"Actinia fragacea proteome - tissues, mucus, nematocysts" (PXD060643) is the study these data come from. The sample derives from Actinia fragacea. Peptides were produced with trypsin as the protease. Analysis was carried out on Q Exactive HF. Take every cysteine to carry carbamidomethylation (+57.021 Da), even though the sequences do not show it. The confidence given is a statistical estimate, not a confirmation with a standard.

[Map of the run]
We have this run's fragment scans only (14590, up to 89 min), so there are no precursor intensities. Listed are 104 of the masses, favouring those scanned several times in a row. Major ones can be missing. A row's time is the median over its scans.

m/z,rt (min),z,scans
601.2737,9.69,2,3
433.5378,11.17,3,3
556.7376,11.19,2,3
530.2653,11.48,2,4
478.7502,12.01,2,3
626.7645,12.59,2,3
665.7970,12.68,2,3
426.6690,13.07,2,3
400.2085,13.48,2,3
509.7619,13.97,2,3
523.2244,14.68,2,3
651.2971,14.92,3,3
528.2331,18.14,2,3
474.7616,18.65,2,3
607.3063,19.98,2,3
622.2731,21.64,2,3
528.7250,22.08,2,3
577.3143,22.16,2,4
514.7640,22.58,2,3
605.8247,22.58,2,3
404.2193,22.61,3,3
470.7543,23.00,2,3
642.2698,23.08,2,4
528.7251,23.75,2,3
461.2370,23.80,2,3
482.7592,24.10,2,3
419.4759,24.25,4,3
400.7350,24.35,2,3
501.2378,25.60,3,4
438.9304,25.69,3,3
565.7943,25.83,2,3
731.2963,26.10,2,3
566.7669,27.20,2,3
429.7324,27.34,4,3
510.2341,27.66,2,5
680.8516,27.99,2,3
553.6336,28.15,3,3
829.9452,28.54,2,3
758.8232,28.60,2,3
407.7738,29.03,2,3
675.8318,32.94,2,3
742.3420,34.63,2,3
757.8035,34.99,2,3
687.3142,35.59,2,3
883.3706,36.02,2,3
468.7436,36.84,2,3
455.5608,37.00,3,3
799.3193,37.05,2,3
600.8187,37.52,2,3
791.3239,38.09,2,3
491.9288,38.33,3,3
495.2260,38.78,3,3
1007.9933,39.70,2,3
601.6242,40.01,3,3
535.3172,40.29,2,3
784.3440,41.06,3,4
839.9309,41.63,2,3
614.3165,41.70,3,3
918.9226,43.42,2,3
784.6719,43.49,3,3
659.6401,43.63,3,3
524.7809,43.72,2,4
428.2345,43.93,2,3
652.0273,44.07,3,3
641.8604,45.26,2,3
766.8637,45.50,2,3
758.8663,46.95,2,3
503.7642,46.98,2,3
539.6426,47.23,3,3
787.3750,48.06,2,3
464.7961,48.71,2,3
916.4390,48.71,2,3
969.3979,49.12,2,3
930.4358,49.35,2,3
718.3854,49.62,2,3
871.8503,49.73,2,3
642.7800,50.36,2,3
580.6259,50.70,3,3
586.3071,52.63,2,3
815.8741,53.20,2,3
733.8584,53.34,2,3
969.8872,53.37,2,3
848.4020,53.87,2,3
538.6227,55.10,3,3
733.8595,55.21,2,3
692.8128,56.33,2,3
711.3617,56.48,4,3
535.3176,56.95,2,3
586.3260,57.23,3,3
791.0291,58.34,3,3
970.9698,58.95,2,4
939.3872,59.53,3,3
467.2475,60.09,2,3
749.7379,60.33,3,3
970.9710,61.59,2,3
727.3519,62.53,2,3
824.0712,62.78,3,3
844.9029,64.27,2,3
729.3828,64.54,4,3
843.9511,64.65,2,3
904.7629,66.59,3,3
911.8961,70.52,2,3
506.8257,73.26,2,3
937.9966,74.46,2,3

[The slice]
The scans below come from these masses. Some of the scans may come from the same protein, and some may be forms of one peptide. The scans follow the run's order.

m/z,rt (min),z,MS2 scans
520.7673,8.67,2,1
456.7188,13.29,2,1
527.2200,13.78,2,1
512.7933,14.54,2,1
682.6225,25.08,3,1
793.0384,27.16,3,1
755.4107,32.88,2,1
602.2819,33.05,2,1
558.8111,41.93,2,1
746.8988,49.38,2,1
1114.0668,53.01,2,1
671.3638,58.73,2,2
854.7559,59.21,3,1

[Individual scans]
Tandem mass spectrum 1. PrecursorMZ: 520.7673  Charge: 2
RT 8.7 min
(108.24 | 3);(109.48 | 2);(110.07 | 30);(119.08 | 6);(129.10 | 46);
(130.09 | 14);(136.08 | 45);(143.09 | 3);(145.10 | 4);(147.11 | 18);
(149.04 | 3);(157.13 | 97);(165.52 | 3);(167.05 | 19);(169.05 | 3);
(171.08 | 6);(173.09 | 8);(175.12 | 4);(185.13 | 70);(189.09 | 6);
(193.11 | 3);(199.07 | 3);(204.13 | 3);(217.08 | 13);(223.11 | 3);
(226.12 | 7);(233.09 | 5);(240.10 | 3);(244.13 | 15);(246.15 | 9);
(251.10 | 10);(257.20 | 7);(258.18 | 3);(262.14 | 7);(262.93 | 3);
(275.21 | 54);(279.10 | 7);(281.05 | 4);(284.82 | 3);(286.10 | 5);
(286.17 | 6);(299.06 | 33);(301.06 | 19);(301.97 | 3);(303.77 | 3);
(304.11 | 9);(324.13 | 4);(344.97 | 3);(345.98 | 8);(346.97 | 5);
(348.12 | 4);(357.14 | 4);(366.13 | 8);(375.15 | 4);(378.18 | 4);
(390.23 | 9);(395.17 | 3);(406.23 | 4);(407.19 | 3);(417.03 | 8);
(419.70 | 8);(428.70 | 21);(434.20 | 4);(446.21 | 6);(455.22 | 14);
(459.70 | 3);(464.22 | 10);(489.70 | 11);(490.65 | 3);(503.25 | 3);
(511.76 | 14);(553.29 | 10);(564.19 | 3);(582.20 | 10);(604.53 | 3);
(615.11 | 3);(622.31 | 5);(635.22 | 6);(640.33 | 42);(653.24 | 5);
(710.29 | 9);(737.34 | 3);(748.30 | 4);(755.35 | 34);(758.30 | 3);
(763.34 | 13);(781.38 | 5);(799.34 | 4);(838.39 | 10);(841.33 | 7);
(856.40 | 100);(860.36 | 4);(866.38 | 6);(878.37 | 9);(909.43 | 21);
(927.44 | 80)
Peaks accounted for:
- y1-H2O+, 129.10
- y1-NH3+, 130.09
- imm. Y, 136.08
- int. AT-CO, 145.10
- y1+, 147.11
- a2+, 157.13
- int. AT, 173.09
- b2+, 185.13
- int. TD-CO, 189.09
- int. TD-H2O, 199.07
- int. TD, 217.08
- int. SY-CO, 223.11
- int. SY-H2O, 233.09
- int. DK, 244.13
- int. SY, 251.10
- y2-H2O+, 257.20
- a3+, 258.18
- y2+, 275.21
- int. YD, 279.10
- int. TDS-H2O, 286.10
- b3+, 286.17
- int. TDS, 304.11
- int. DSY-H2O, 348.12
- int. DSY, 366.13
- int. ATDS, 375.15
- y6++, 378.18
- y3+, 390.23
- int. YDK, 407.19
- y7-H2O++, 419.70
- y7++, 428.70
- y8-H2O++, 455.22
- y8++, 464.22
- precursor-H2O++, 511.76
- y4+, 553.29
- y5-H2O+, 622.31
- y5+, 640.33
- y6-H2O+, 737.34
- y6+, 755.35
- y7-H2O+, 838.39
- y7+, 856.40
- y8-H2O+, 909.43
- y8+, 927.44
Proposed sequence: IATDSYDKK
P(correct): 0.99
Protein: LOW QUALITY PROTEIN: scavenger receptor cysteine-rich domain superfamily protein-like (LOC116287676, A0A6P8H440, Actinia tenebrosa)

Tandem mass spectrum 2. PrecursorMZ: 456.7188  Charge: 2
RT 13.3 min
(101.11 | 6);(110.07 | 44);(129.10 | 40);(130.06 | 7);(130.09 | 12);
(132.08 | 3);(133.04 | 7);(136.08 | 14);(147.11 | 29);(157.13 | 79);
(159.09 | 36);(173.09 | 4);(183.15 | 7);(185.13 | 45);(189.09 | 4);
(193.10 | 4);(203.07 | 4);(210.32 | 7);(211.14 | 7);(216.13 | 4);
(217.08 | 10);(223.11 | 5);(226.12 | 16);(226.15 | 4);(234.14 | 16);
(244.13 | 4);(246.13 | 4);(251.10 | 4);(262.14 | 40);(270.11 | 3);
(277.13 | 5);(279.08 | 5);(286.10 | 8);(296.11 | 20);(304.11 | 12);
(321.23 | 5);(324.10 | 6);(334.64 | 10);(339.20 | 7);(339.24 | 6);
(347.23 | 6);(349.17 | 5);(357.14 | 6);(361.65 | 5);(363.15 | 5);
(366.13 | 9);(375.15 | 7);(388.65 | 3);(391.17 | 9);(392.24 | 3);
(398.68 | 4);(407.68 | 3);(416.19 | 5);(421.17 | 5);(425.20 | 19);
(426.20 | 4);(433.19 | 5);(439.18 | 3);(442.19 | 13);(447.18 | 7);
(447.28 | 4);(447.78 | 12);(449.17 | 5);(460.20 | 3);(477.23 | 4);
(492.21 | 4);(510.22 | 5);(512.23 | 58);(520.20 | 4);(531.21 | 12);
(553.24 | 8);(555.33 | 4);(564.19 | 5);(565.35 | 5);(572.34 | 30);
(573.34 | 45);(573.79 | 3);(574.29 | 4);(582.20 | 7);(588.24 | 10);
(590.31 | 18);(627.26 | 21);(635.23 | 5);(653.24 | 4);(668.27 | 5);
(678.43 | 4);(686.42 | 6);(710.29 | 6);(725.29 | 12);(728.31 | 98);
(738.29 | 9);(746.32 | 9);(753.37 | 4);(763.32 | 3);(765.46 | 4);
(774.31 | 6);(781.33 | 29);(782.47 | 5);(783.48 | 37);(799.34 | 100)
Against scan 1, this peptide measures about 128.10 Da lighter. Shared peaks include that scan's b2+ and y1+. Shifted by that mass: that scan's y3+ to 262.14 (y2+ here), y4+ to 425.20 (y3+ here), y5+ to 512.23 (y4+ here), y6+ to 627.26 (y5+ here), y7+ to 728.31 (y6+ here).
Peaks accounted for:
- imm. K, 101.11
- y1-H2O+, 129.10
- y1-NH3+, 130.09
- imm. Y, 136.08
- y1+, 147.11
- a2+, 157.13
- int. AT, 173.09
- b2+, 185.13
- int. TD-CO, 189.09
- int. DS, 203.07
- int. TD, 217.08
- int. SY-CO, 223.11
- y2-H2O+, 244.13
- int. SY, 251.10
- y2+, 262.14
- int. TDS-H2O, 286.10
- int. TDS, 304.11
- int. DSY, 366.13
- int. ATDS, 375.15
- y7-H2O++, 391.17
- y3+, 425.20
- y4+, 512.23
- y5+, 627.26
- y6-H2O+, 710.29
- y6+, 728.31
- y7-H2O+, 781.33
- y7+, 799.34
Proposed sequence: IATDSYDK
P(correct): 0.99
Protein: LOW QUALITY PROTEIN: scavenger receptor cysteine-rich domain superfamily protein-like (LOC116287676, A0A6P8H440, Actinia tenebrosa)
Looks chimeric with: KPIPQLSK (2+, m/z 455.79): b2+ 226.15, y2+ 234.14, b3+ 339.24, y3+ 347.23, y5+ 572.34, y7+ 782.47

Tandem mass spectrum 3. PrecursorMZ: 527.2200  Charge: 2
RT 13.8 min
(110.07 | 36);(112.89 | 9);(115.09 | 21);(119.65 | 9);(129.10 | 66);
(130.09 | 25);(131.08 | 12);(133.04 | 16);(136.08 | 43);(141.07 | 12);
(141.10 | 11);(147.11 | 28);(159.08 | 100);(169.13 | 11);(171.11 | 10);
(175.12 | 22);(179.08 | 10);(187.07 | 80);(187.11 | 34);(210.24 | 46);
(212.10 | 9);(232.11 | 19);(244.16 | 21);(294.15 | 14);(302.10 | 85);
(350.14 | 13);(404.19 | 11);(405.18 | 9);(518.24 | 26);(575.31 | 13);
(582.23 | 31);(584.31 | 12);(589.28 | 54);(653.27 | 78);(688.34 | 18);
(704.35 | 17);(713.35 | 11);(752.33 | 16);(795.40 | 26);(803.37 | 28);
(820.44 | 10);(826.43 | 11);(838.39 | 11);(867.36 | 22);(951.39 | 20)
Peaks accounted for:
- y1-H2O+, 129.10
- y1-NH3+, 130.09
- imm. C(cam), 133.04
- y1+, 147.11
- a2+, 159.08
- int. VA, 171.11
- b2+, 187.07
- y2+, 294.15
- b3+, 302.10
- y3-H2O+, 404.19
- y3-NH3+, 405.18
- y4-CH4SO+, 518.24
- y4+, 582.23
- y5-CH4SO+, 589.28
- y5+, 653.27
- y6-CH4SO+, 688.34
- y6+, 752.33
- y7-CH4SO+, 803.37
- y7+, 867.36
Proposed sequence: DADVACQM[Oxidation]K
P(correct): 0.99
Protein: LOW QUALITY PROTEIN: scavenger receptor cysteine-rich domain superfamily protein-like (LOC116287676, A0A6P8H440, Actinia tenebrosa)

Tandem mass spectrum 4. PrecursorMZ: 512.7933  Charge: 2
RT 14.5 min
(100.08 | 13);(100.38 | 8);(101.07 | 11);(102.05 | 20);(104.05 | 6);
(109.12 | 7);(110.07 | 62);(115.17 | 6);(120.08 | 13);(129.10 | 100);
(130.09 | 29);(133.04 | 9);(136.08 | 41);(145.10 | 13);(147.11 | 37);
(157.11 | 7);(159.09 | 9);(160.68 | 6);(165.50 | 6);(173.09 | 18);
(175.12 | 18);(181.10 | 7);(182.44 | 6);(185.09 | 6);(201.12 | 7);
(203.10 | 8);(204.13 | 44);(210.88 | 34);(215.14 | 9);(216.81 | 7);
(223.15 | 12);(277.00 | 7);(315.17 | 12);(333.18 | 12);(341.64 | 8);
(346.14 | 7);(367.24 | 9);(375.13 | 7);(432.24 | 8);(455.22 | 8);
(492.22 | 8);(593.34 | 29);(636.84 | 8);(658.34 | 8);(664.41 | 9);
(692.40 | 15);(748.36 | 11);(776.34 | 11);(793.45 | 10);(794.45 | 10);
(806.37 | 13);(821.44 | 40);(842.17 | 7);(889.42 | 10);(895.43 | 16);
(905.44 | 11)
Peaks accounted for:
- imm. E, 102.05
- y1-H2O+, 129.10
- y1-NH3+, 130.09
- y1+, 147.11
- y2+, 204.13
- y3-H2O+, 315.17
- y3+, 333.18
- b3+, 367.24
- y4+, 432.24
- b5+, 593.34
- y6+, 658.34
- a6+, 664.41
- b6+, 692.40
- a7+, 793.45
- a7+ iso1, 794.45
- b7+, 821.44
Proposed sequence: RPLPEVEGK
P(correct): 0.99
Protein: 40S ribosomal protein S6 (LOC116294612, A0A6P8HP05, Actinia tenebrosa)

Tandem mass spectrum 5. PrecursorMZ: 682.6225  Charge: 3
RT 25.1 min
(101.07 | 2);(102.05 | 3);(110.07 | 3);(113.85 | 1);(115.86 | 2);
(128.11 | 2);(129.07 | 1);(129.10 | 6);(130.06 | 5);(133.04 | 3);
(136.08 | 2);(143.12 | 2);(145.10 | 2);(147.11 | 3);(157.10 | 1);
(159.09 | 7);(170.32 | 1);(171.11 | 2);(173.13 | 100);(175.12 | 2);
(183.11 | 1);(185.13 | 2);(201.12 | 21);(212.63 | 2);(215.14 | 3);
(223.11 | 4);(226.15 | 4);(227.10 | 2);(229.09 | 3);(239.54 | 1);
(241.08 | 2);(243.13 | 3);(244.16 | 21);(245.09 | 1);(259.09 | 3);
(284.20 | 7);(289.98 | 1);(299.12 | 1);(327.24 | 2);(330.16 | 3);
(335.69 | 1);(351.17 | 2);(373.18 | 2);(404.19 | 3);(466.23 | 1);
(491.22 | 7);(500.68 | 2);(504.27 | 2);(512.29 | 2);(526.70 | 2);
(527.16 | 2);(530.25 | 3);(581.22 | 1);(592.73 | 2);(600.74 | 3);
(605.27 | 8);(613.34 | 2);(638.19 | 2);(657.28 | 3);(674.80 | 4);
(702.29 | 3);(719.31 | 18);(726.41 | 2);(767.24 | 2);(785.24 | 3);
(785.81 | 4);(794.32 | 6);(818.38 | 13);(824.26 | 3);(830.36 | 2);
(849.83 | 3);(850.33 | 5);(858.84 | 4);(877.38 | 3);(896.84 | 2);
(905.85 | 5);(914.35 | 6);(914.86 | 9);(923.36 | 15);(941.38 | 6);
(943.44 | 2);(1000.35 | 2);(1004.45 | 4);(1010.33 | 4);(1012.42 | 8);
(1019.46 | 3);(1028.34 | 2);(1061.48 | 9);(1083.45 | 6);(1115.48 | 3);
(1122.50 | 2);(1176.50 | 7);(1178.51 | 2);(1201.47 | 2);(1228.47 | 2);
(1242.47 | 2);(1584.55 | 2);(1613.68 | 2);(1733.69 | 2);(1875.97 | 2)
Peaks accounted for:
- imm. E, 102.05
- imm. H, 110.07
- y1-H2O+, 129.10
- imm. C(cam), 133.04
- y1+, 147.11
- imm. W, 159.09
- a2+, 173.13
- b2-H2O+, 183.11
- b2+, 201.12
- int. LE-CO, 215.14
- y2-H2O+, 226.15
- int. NN, 229.09
- int. EE-H2O, 241.08
- int. LE, 243.13
- y2+, 244.16
- int. EE, 259.09
- b3+, 330.16
- y3+, 404.19
- y4+, 491.22
- int. CNHD, 527.16
- y5+, 605.27
- y11++, 657.28
- y6-NH3+, 702.29
- y6+, 719.31
- y13-NH3++, 785.81
- y13++, 794.32
- y7+, 818.38
- y14-H2O++, 849.83
- y14-NH3++, 850.33
- y14++, 858.84
- y15-H2O++, 914.35
- y15-NH3++, 914.86
- y15++, 923.36
- y8+, 1004.45
- y9+, 1061.48
- y10+, 1176.50
- b10+, 1228.47
Proposed sequence: SLEECNHDGWVNNSCPK
P(correct): 0.99
Protein: LOW QUALITY PROTEIN: scavenger receptor cysteine-rich domain superfamily protein-like (LOC116287676, A0A6P8H440, Actinia tenebrosa)

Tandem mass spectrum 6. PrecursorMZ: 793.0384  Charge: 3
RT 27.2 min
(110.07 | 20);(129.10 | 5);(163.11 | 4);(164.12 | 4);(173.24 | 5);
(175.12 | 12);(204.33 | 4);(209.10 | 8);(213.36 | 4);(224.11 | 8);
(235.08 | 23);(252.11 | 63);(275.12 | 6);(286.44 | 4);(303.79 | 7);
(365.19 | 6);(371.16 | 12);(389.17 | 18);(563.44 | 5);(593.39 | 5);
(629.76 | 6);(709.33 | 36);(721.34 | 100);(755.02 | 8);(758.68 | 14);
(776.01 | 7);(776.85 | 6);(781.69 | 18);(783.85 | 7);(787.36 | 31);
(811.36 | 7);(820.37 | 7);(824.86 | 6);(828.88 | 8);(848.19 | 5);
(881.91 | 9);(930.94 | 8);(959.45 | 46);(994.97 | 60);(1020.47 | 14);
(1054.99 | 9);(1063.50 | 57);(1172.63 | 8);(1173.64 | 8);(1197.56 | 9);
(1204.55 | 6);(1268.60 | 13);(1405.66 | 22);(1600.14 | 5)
Peaks accounted for:
- imm. H, 110.07
- y1+, 175.12
- int. HA, 209.10
- a2+, 224.11
- b2-NH3+, 235.08
- b2+, 252.11
- int. HH, 275.12
- b7++, 365.19
- b3-H2O+, 371.16
- b3+, 389.17
- y19+++, 709.33
- y6+, 721.34
- y20+++, 755.02
- precursor-NH3+++, 787.36
- b15-NH3++, 820.37
- y14++, 824.86
- b15++, 828.88
- y16++, 930.94
- y17++, 959.45
- y18++, 994.97
- y19-NH3++, 1054.99
- y19++, 1063.50
Proposed sequence: NHHAGVICERPGVNDPNFGMR
P(correct): 0.90
Protein: LOW QUALITY PROTEIN: scavenger receptor cysteine-rich domain superfamily protein-like (LOC116287676, A0A6P8H440, Actinia tenebrosa)

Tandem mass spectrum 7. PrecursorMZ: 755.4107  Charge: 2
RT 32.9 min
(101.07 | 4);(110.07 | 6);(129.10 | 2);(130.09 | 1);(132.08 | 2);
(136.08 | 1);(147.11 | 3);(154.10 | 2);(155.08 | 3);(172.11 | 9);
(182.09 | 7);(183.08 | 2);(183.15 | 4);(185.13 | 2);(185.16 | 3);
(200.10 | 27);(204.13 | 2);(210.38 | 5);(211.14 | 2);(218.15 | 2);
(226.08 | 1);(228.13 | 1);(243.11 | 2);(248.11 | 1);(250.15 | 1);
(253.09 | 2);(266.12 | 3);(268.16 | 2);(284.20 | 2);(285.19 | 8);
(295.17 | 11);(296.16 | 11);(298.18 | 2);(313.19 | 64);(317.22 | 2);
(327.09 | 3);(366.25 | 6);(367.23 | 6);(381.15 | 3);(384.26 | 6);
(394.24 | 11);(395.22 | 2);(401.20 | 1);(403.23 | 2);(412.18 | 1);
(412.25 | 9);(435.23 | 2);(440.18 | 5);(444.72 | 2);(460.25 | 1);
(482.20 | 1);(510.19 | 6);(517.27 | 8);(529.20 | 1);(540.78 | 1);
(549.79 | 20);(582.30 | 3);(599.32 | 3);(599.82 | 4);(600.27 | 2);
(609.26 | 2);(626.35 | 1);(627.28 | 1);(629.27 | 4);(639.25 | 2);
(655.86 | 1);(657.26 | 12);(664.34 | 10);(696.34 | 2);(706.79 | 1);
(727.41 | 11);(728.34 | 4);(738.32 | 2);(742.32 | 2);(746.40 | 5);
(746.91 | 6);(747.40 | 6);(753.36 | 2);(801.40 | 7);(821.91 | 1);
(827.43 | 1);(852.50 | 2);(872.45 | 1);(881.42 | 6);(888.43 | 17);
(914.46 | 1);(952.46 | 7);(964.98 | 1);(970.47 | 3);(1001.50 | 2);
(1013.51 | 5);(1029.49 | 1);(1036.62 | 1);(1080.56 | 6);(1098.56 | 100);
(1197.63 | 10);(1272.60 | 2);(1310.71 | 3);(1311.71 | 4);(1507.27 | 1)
Peaks accounted for:
- a1+, 101.07
- imm. H, 110.07
- y1-H2O+, 129.10
- y1-NH3+, 130.09
- y1+, 147.11
- a2+, 172.11
- b2-H2O+, 182.09
- b2-NH3+, 183.08
- int. PI-CO, 183.15
- int. AL, 185.13
- b2+, 200.10
- int. PI, 211.14
- y2+, 218.15
- int. GGQ, 243.11
- int. ALV, 284.20
- a3+, 285.19
- b3-H2O+, 295.17
- b3-NH3+, 296.16
- int. PIS, 298.18
- b3+, 313.19
- a4+, 384.26
- b4-H2O+, 394.24
- b4-NH3+, 395.22
- y8++, 401.20
- y4+, 403.23
- b4+, 412.25
- int. PISH, 435.23
- y9++, 444.72
- y5+, 460.25
- y6+, 517.27
- y11-H2O++, 540.78
- y11++, 549.79
- int. PISHF, 582.30
- y12++, 599.32
- y12++ iso1, 599.82
- y13++, 655.86
- y7+, 664.34
- precursor-H2O++, 746.40
- precursor-H2O++ iso1, 746.91
- y8+, 801.40
- y9+, 888.43
- y10+, 1001.50
- y11-H2O+, 1080.56
- y11+, 1098.56
- y12+, 1197.63
- y13+, 1310.71
- y13+ iso1, 1311.71
Proposed sequence: QALVPISHFGGGQAK
P(correct): 0.99
Protein: LOW QUALITY PROTEIN: scavenger receptor cysteine-rich domain superfamily protein-like (LOC116287676, A0A6P8H440, Actinia tenebrosa)

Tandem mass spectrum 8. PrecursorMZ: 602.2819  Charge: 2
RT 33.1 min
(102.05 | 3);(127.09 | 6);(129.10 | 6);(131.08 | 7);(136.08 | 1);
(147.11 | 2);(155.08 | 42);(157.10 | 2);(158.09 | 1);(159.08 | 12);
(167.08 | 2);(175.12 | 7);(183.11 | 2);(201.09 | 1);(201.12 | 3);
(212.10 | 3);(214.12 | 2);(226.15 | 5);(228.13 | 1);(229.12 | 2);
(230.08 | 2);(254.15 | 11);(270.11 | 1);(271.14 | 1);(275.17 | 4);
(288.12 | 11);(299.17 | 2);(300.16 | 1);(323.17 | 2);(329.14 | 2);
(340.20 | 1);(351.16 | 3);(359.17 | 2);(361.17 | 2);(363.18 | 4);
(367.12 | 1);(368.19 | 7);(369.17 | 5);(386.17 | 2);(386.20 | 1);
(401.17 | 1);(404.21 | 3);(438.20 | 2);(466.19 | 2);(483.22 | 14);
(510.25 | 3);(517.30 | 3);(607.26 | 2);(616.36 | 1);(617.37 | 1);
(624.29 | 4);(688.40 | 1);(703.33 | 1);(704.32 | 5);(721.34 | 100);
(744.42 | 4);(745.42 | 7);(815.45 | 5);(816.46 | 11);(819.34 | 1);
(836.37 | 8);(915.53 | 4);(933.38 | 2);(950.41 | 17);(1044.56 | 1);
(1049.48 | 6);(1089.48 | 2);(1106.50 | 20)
Peaks accounted for:
- a2+, 127.09
- int. GV-CO, 129.10
- b2+, 155.08
- int. GV, 157.10
- y1-NH3+, 158.09
- y1+, 175.12
- int. PN, 212.10
- int. VN, 214.12
- a3+, 226.15
- int. ND, 230.08
- b3+, 254.15
- int. GVN, 271.14
- int. VND, 329.14
- a4+, 340.20
- b4-NH3+, 351.16
- int. PNF, 359.17
- y6++, 361.17
- y3+, 363.18
- b4+, 368.19
- int. GVND, 386.17
- b5-NH3+, 466.19
- b5+, 483.22
- y4+, 510.25
- y5-NH3+, 607.26
- y5+, 624.29
- y6-NH3+, 704.32
- y6+, 721.34
- y7-NH3+, 819.34
- y7+, 836.37
- y8-NH3+, 933.38
- y8+, 950.41
- y9+, 1049.48
- y10-NH3+, 1089.48
- y10+, 1106.50
Proposed sequence: PGVNDPNFGMR
P(correct): 0.99
Protein: LOW QUALITY PROTEIN: scavenger receptor cysteine-rich domain superfamily protein-like (LOC116287676, A0A6P8H440, Actinia tenebrosa)

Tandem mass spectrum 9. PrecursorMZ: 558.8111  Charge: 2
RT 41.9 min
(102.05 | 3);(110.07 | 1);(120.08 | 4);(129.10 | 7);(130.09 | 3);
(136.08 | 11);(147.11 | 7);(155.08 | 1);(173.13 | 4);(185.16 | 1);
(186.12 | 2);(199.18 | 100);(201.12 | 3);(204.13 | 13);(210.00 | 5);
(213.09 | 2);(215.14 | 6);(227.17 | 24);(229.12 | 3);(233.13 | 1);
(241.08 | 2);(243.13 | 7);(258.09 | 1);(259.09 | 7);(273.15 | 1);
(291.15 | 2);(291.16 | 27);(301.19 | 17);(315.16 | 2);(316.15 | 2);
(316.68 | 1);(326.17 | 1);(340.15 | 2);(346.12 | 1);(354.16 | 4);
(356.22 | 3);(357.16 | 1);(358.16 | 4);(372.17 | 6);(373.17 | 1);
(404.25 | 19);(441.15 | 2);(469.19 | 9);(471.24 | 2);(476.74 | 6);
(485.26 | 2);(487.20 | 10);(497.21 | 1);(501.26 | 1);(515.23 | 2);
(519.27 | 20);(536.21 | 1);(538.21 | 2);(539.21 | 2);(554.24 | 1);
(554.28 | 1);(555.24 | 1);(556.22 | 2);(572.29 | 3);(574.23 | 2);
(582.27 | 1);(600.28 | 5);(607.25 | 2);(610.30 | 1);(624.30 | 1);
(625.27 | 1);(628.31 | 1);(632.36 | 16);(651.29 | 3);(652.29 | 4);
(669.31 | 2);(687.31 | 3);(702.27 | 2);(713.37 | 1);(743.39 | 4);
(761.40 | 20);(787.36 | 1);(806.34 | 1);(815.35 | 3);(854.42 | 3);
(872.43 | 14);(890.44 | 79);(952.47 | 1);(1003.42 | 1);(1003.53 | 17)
Peaks accounted for:
- imm. E, 102.05
- y1-H2O+, 129.10
- y1-NH3+, 130.09
- y1+, 147.11
- a2+, 199.18
- int. ID-CO, 201.12
- int. IE-CO, 215.14
- b2+, 227.17
- int. ID, 229.12
- int. EE-H2O, 241.08
- int. IE, 243.13
- int. EE, 259.09
- y5++, 316.68
- int. EID-H2O, 340.15
- int. IEE-H2O, 354.16
- b3+, 356.22
- int. EID, 358.16
- int. IEE, 372.17
- y3+, 404.25
- b4+, 485.26
- int. EEID, 487.20
- y4-H2O+, 501.26
- y4+, 519.27
- y5+, 632.36
- b6+, 713.37
- y6-H2O+, 743.39
- y6+, 761.40
- y7-H2O+, 872.43
- y7+, 890.44
- y8+, 1003.53
Proposed sequence: LIEEIDEKK
P(correct): 0.60
Other possibilities: LIEIEDEKK (prob. 0.15)
These differ by one swap of neighbours.

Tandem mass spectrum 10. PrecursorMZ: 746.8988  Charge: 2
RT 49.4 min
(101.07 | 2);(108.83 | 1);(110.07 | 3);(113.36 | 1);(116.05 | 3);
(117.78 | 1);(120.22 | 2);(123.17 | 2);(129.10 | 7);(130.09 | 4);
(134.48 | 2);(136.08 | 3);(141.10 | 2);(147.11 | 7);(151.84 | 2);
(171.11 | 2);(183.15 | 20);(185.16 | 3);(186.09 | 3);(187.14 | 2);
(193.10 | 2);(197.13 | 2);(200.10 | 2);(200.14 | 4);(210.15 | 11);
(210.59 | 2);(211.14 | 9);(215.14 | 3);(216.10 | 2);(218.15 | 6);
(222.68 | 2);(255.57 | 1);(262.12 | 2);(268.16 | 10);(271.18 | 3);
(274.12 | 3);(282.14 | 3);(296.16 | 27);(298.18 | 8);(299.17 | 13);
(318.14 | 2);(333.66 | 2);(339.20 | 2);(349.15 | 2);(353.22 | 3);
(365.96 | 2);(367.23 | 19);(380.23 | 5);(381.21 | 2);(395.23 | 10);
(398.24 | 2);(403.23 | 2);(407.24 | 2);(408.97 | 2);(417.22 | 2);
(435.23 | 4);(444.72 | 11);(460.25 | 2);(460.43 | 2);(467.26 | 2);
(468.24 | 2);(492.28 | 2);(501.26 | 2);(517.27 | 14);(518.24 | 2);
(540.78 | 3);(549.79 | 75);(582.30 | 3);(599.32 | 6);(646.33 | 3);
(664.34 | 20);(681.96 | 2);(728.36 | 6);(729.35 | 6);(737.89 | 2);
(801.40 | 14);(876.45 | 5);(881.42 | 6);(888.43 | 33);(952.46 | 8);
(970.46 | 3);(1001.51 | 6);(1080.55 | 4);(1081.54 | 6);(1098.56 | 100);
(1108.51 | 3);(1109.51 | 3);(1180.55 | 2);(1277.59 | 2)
Compared with scan 7, the neutral mass is about 17.02 Da lighter. Shared peaks include that scan's y7+, y8+, y9+, y9++, y10+, y11+, y11++ and y12++. Moved by the same mass: scan 7's b3+ to 296.16, b4+ to 395.23.
Peaks accounted for:
- imm. Q, 101.07
- imm. H, 110.07
- y1-H2O+, 129.10
- y1-NH3+, 130.09
- y1+, 147.11
- int. PI-CO, 183.15
- int. GQ, 186.09
- int. VP, 197.13
- int. QA, 200.10
- y2-H2O+, 200.14
- int. PI, 211.14
- y2+, 218.15
- int. FGG, 262.12
- a3+, 268.16
- b3+, 296.16
- int. PIS, 298.18
- a4+, 367.23
- b4+, 395.23
- y4+, 403.23
- int. PISH, 435.23
- y9++, 444.72
- y5+, 460.25
- b5+, 492.28
- y10++, 501.26
- y6+, 517.27
- y11-H2O++, 540.78
- y11++, 549.79
- int. PISHF, 582.30
- y12++, 599.32
- y7+, 664.34
- precursor-H2O++, 737.89
- y8+, 801.40
- y9+, 888.43
- y10+, 1001.51
- y11-H2O+, 1080.55
- y11-NH3+, 1081.54
- y11+, 1098.56
Proposed sequence: [Gln->pyro-Glu]-QALVPISHFGGGQAK
P(correct): 0.99
Protein: LOW QUALITY PROTEIN: scavenger receptor cysteine-rich domain superfamily protein-like (LOC116287676, A0A6P8H440, Actinia tenebrosa)

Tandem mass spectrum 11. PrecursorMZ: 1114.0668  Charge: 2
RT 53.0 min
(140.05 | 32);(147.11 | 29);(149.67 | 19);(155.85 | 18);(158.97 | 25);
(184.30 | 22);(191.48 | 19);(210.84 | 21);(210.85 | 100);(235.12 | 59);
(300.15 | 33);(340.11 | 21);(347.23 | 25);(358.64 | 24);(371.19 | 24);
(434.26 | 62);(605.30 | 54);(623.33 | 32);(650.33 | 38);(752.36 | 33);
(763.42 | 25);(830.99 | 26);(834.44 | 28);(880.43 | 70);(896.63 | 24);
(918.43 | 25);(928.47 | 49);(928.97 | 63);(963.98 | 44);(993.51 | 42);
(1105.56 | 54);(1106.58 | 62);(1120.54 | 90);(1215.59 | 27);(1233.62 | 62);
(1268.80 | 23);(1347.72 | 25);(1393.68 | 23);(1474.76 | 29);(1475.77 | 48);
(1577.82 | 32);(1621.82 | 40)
Peaks accounted for:
- y1+, 147.11
- int. PH, 235.12
- b3+, 300.15
- y3+, 347.23
- b4+, 371.19
- y4+, 434.26
- b6+, 605.30
- int. PHFQI, 623.33
- y6+, 650.33
- b7+, 752.36
- y7+, 763.42
- y8+, 834.44
- b8+, 880.43
- y17++, 928.47
- y17++ iso1, 928.97
- y18++, 963.98
- b9+, 993.51
- b10+, 1106.58
- y11+, 1120.54
- y12-H2O+, 1215.59
- y12+, 1233.62
- y14+, 1474.76
- y14+ iso1, 1475.77
- y15+, 1621.82
Proposed sequence: IADAPHFQILGNDAITDSTVK as its M+1 isotope
P(correct): 0.90
Protein: LOW QUALITY PROTEIN: scavenger receptor cysteine-rich domain superfamily protein-like (LOC116287676, A0A6P8H440, Actinia tenebrosa)

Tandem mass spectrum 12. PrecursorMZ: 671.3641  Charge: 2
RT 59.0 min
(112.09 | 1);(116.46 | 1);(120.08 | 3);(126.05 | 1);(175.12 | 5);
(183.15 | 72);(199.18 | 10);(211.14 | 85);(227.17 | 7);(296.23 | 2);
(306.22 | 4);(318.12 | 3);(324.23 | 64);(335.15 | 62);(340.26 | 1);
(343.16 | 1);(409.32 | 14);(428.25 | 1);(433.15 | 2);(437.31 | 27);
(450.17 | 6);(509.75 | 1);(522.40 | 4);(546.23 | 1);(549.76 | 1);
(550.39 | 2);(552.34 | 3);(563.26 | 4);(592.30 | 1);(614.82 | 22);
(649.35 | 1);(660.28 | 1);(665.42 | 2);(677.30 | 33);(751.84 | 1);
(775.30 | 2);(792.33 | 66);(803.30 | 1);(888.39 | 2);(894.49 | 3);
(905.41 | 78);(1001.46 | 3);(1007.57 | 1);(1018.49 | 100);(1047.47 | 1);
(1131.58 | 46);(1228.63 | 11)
Peaks accounted for:
- imm. R-NH3, 112.09
- y1+, 175.12
- a2+, 183.15
- int. IL-CO, 199.18
- b2+, 211.14
- int. IL, 227.17
- a3+, 296.23
- b3-H2O+, 306.22
- y2-NH3+, 318.12
- b3+, 324.23
- y2+, 335.15
- int. ILI, 340.26
- int. IDN, 343.16
- a4+, 409.32
- y3-NH3+, 433.15
- b4+, 437.31
- y3+, 450.17
- y8++, 509.75
- a5+, 522.40
- y4-NH3+, 546.23
- b5+, 550.39
- int. PILID, 552.34
- y4+, 563.26
- y10++, 614.82
- y5-NH3+, 660.28
- b6+, 665.42
- y5+, 677.30
- y6-NH3+, 775.30
- y6+, 792.33
- y7-NH3+, 888.39
- y7+, 905.41
- y8-NH3+, 1001.46
- b9+, 1007.57
- y8+, 1018.49
- y9+, 1131.58
- y10+, 1228.63
Proposed sequence: LPILIDNLDCR
P(correct): 0.99
Protein: LOW QUALITY PROTEIN: scavenger receptor cysteine-rich domain superfamily protein-like (LOC116287676, A0A6P8H440, Actinia tenebrosa)

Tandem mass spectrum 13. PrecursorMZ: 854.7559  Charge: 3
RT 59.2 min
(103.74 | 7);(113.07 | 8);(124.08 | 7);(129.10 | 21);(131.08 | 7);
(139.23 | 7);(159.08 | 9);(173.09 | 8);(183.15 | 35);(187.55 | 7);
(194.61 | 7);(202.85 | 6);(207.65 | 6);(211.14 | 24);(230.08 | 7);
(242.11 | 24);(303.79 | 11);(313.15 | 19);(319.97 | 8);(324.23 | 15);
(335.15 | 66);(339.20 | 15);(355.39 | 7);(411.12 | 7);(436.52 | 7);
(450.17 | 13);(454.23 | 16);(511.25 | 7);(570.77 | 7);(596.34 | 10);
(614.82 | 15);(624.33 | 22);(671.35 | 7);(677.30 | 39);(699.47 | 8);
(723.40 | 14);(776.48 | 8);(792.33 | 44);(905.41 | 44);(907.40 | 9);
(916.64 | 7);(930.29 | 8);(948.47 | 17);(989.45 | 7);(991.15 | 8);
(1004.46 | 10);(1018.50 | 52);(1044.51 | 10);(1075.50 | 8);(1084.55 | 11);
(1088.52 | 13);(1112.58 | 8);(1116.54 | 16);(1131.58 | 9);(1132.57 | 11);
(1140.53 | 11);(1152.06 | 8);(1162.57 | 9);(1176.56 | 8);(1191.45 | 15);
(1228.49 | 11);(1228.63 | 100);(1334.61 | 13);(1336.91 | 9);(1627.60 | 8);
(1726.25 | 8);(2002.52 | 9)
Compared with scan 12, this peptide measures about 1220.53 Da heavier. The peaks in common include scan 12's y3+, y5+, y6+, y7+, y8+, y9+, y10+ and y10++.
Peaks accounted for:
- a2+, 131.08
- b2+, 159.08
- int. TA, 173.09
- int. LP-CO, 183.15
- int. LP, 211.14
- int. ND, 230.08
- b3-H2O+, 242.11
- b4-H2O+, 313.15
- int. LPI, 324.23
- y2+, 335.15
- y3+, 450.17
- y10++, 614.82
- y11++, 671.35
- y5+, 677.30
- y6+, 792.33
- y7+, 905.41
- y8+, 1018.50
- y17++, 1044.51
- y19-CH4SO++, 1084.55
- y19++, 1116.54
- y9+, 1131.58
- y9+ iso1, 1132.57
- y20++, 1152.06
- y10+, 1228.63
- b13+, 1334.61
Proposed sequence: ASTAGSLM[Oxidation]NDEKLPILIDNLDCR
P(correct): 0.99
Protein: LOW QUALITY PROTEIN: scavenger receptor cysteine-rich domain superfamily protein-like (LOC116287676, A0A6P8H440, Actinia tenebrosa)

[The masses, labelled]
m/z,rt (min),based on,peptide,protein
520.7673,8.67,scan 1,IATDSYDKK,LOW QUALITY PROTEIN: scavenger receptor cysteine-rich domain superfamily protein-like (A0A6P8H440)
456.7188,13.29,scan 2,IATDSYDK,LOW QUALITY PROTEIN: scavenger receptor cysteine-rich domain superfamily protein-like (A0A6P8H440)
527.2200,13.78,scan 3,DADVACQM[Oxidation]K,LOW QUALITY PROTEIN: scavenger receptor cysteine-rich domain superfamily protein-like (A0A6P8H440)
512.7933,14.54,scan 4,RPLPEVEGK,40S ribosomal protein S6 (A0A6P8HP05)
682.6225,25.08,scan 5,SLEECNHDGWVNNSCPK,LOW QUALITY PROTEIN: scavenger receptor cysteine-rich domain superfamily protein-like (A0A6P8H440)
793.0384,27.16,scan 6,NHHAGVICERPGVNDPNFGMR,LOW QUALITY PROTEIN: scavenger receptor cysteine-rich domain superfamily protein-like (A0A6P8H440)
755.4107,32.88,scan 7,QALVPISHFGGGQAK,LOW QUALITY PROTEIN: scavenger receptor cysteine-rich domain superfamily protein-like (A0A6P8H440)
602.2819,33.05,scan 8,PGVNDPNFGMR,LOW QUALITY PROTEIN: scavenger receptor cysteine-rich domain superfamily protein-like (A0A6P8H440)
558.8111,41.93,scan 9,LIEEIDEKK (uncertain),-
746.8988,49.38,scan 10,[Gln->pyro-Glu]-QALVPISHFGGGQAK,LOW QUALITY PROTEIN: scavenger receptor cysteine-rich domain superfamily protein-like (A0A6P8H440)
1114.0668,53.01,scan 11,IADAPHFQILGNDAITDSTVK as its M+1 isotope,LOW QUALITY PROTEIN: scavenger receptor cysteine-rich domain superfamily protein-like (A0A6P8H440)
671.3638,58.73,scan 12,LPILIDNLDCR,LOW QUALITY PROTEIN: scavenger receptor cysteine-rich domain superfamily protein-like (A0A6P8H440)
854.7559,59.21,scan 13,ASTAGSLM[Oxidation]NDEKLPILIDNLDCR,LOW QUALITY PROTEIN: scavenger receptor cysteine-rich domain superfamily protein-like (A0A6P8H440)

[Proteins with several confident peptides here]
- Scans 1, 2, 3, 5, 6, 7, 8, 10, 11, 12 and 13: 10 peptides of LOW QUALITY PROTEIN: scavenger receptor cysteine-rich domain superfamily protein-like (LOC116287676, A0A6P8H440, Actinia tenebrosa). These scans cover residues 761-769, 773-787, 801-838, 883-905, 1176-1196 and 1299-1307 of its 1449 residues.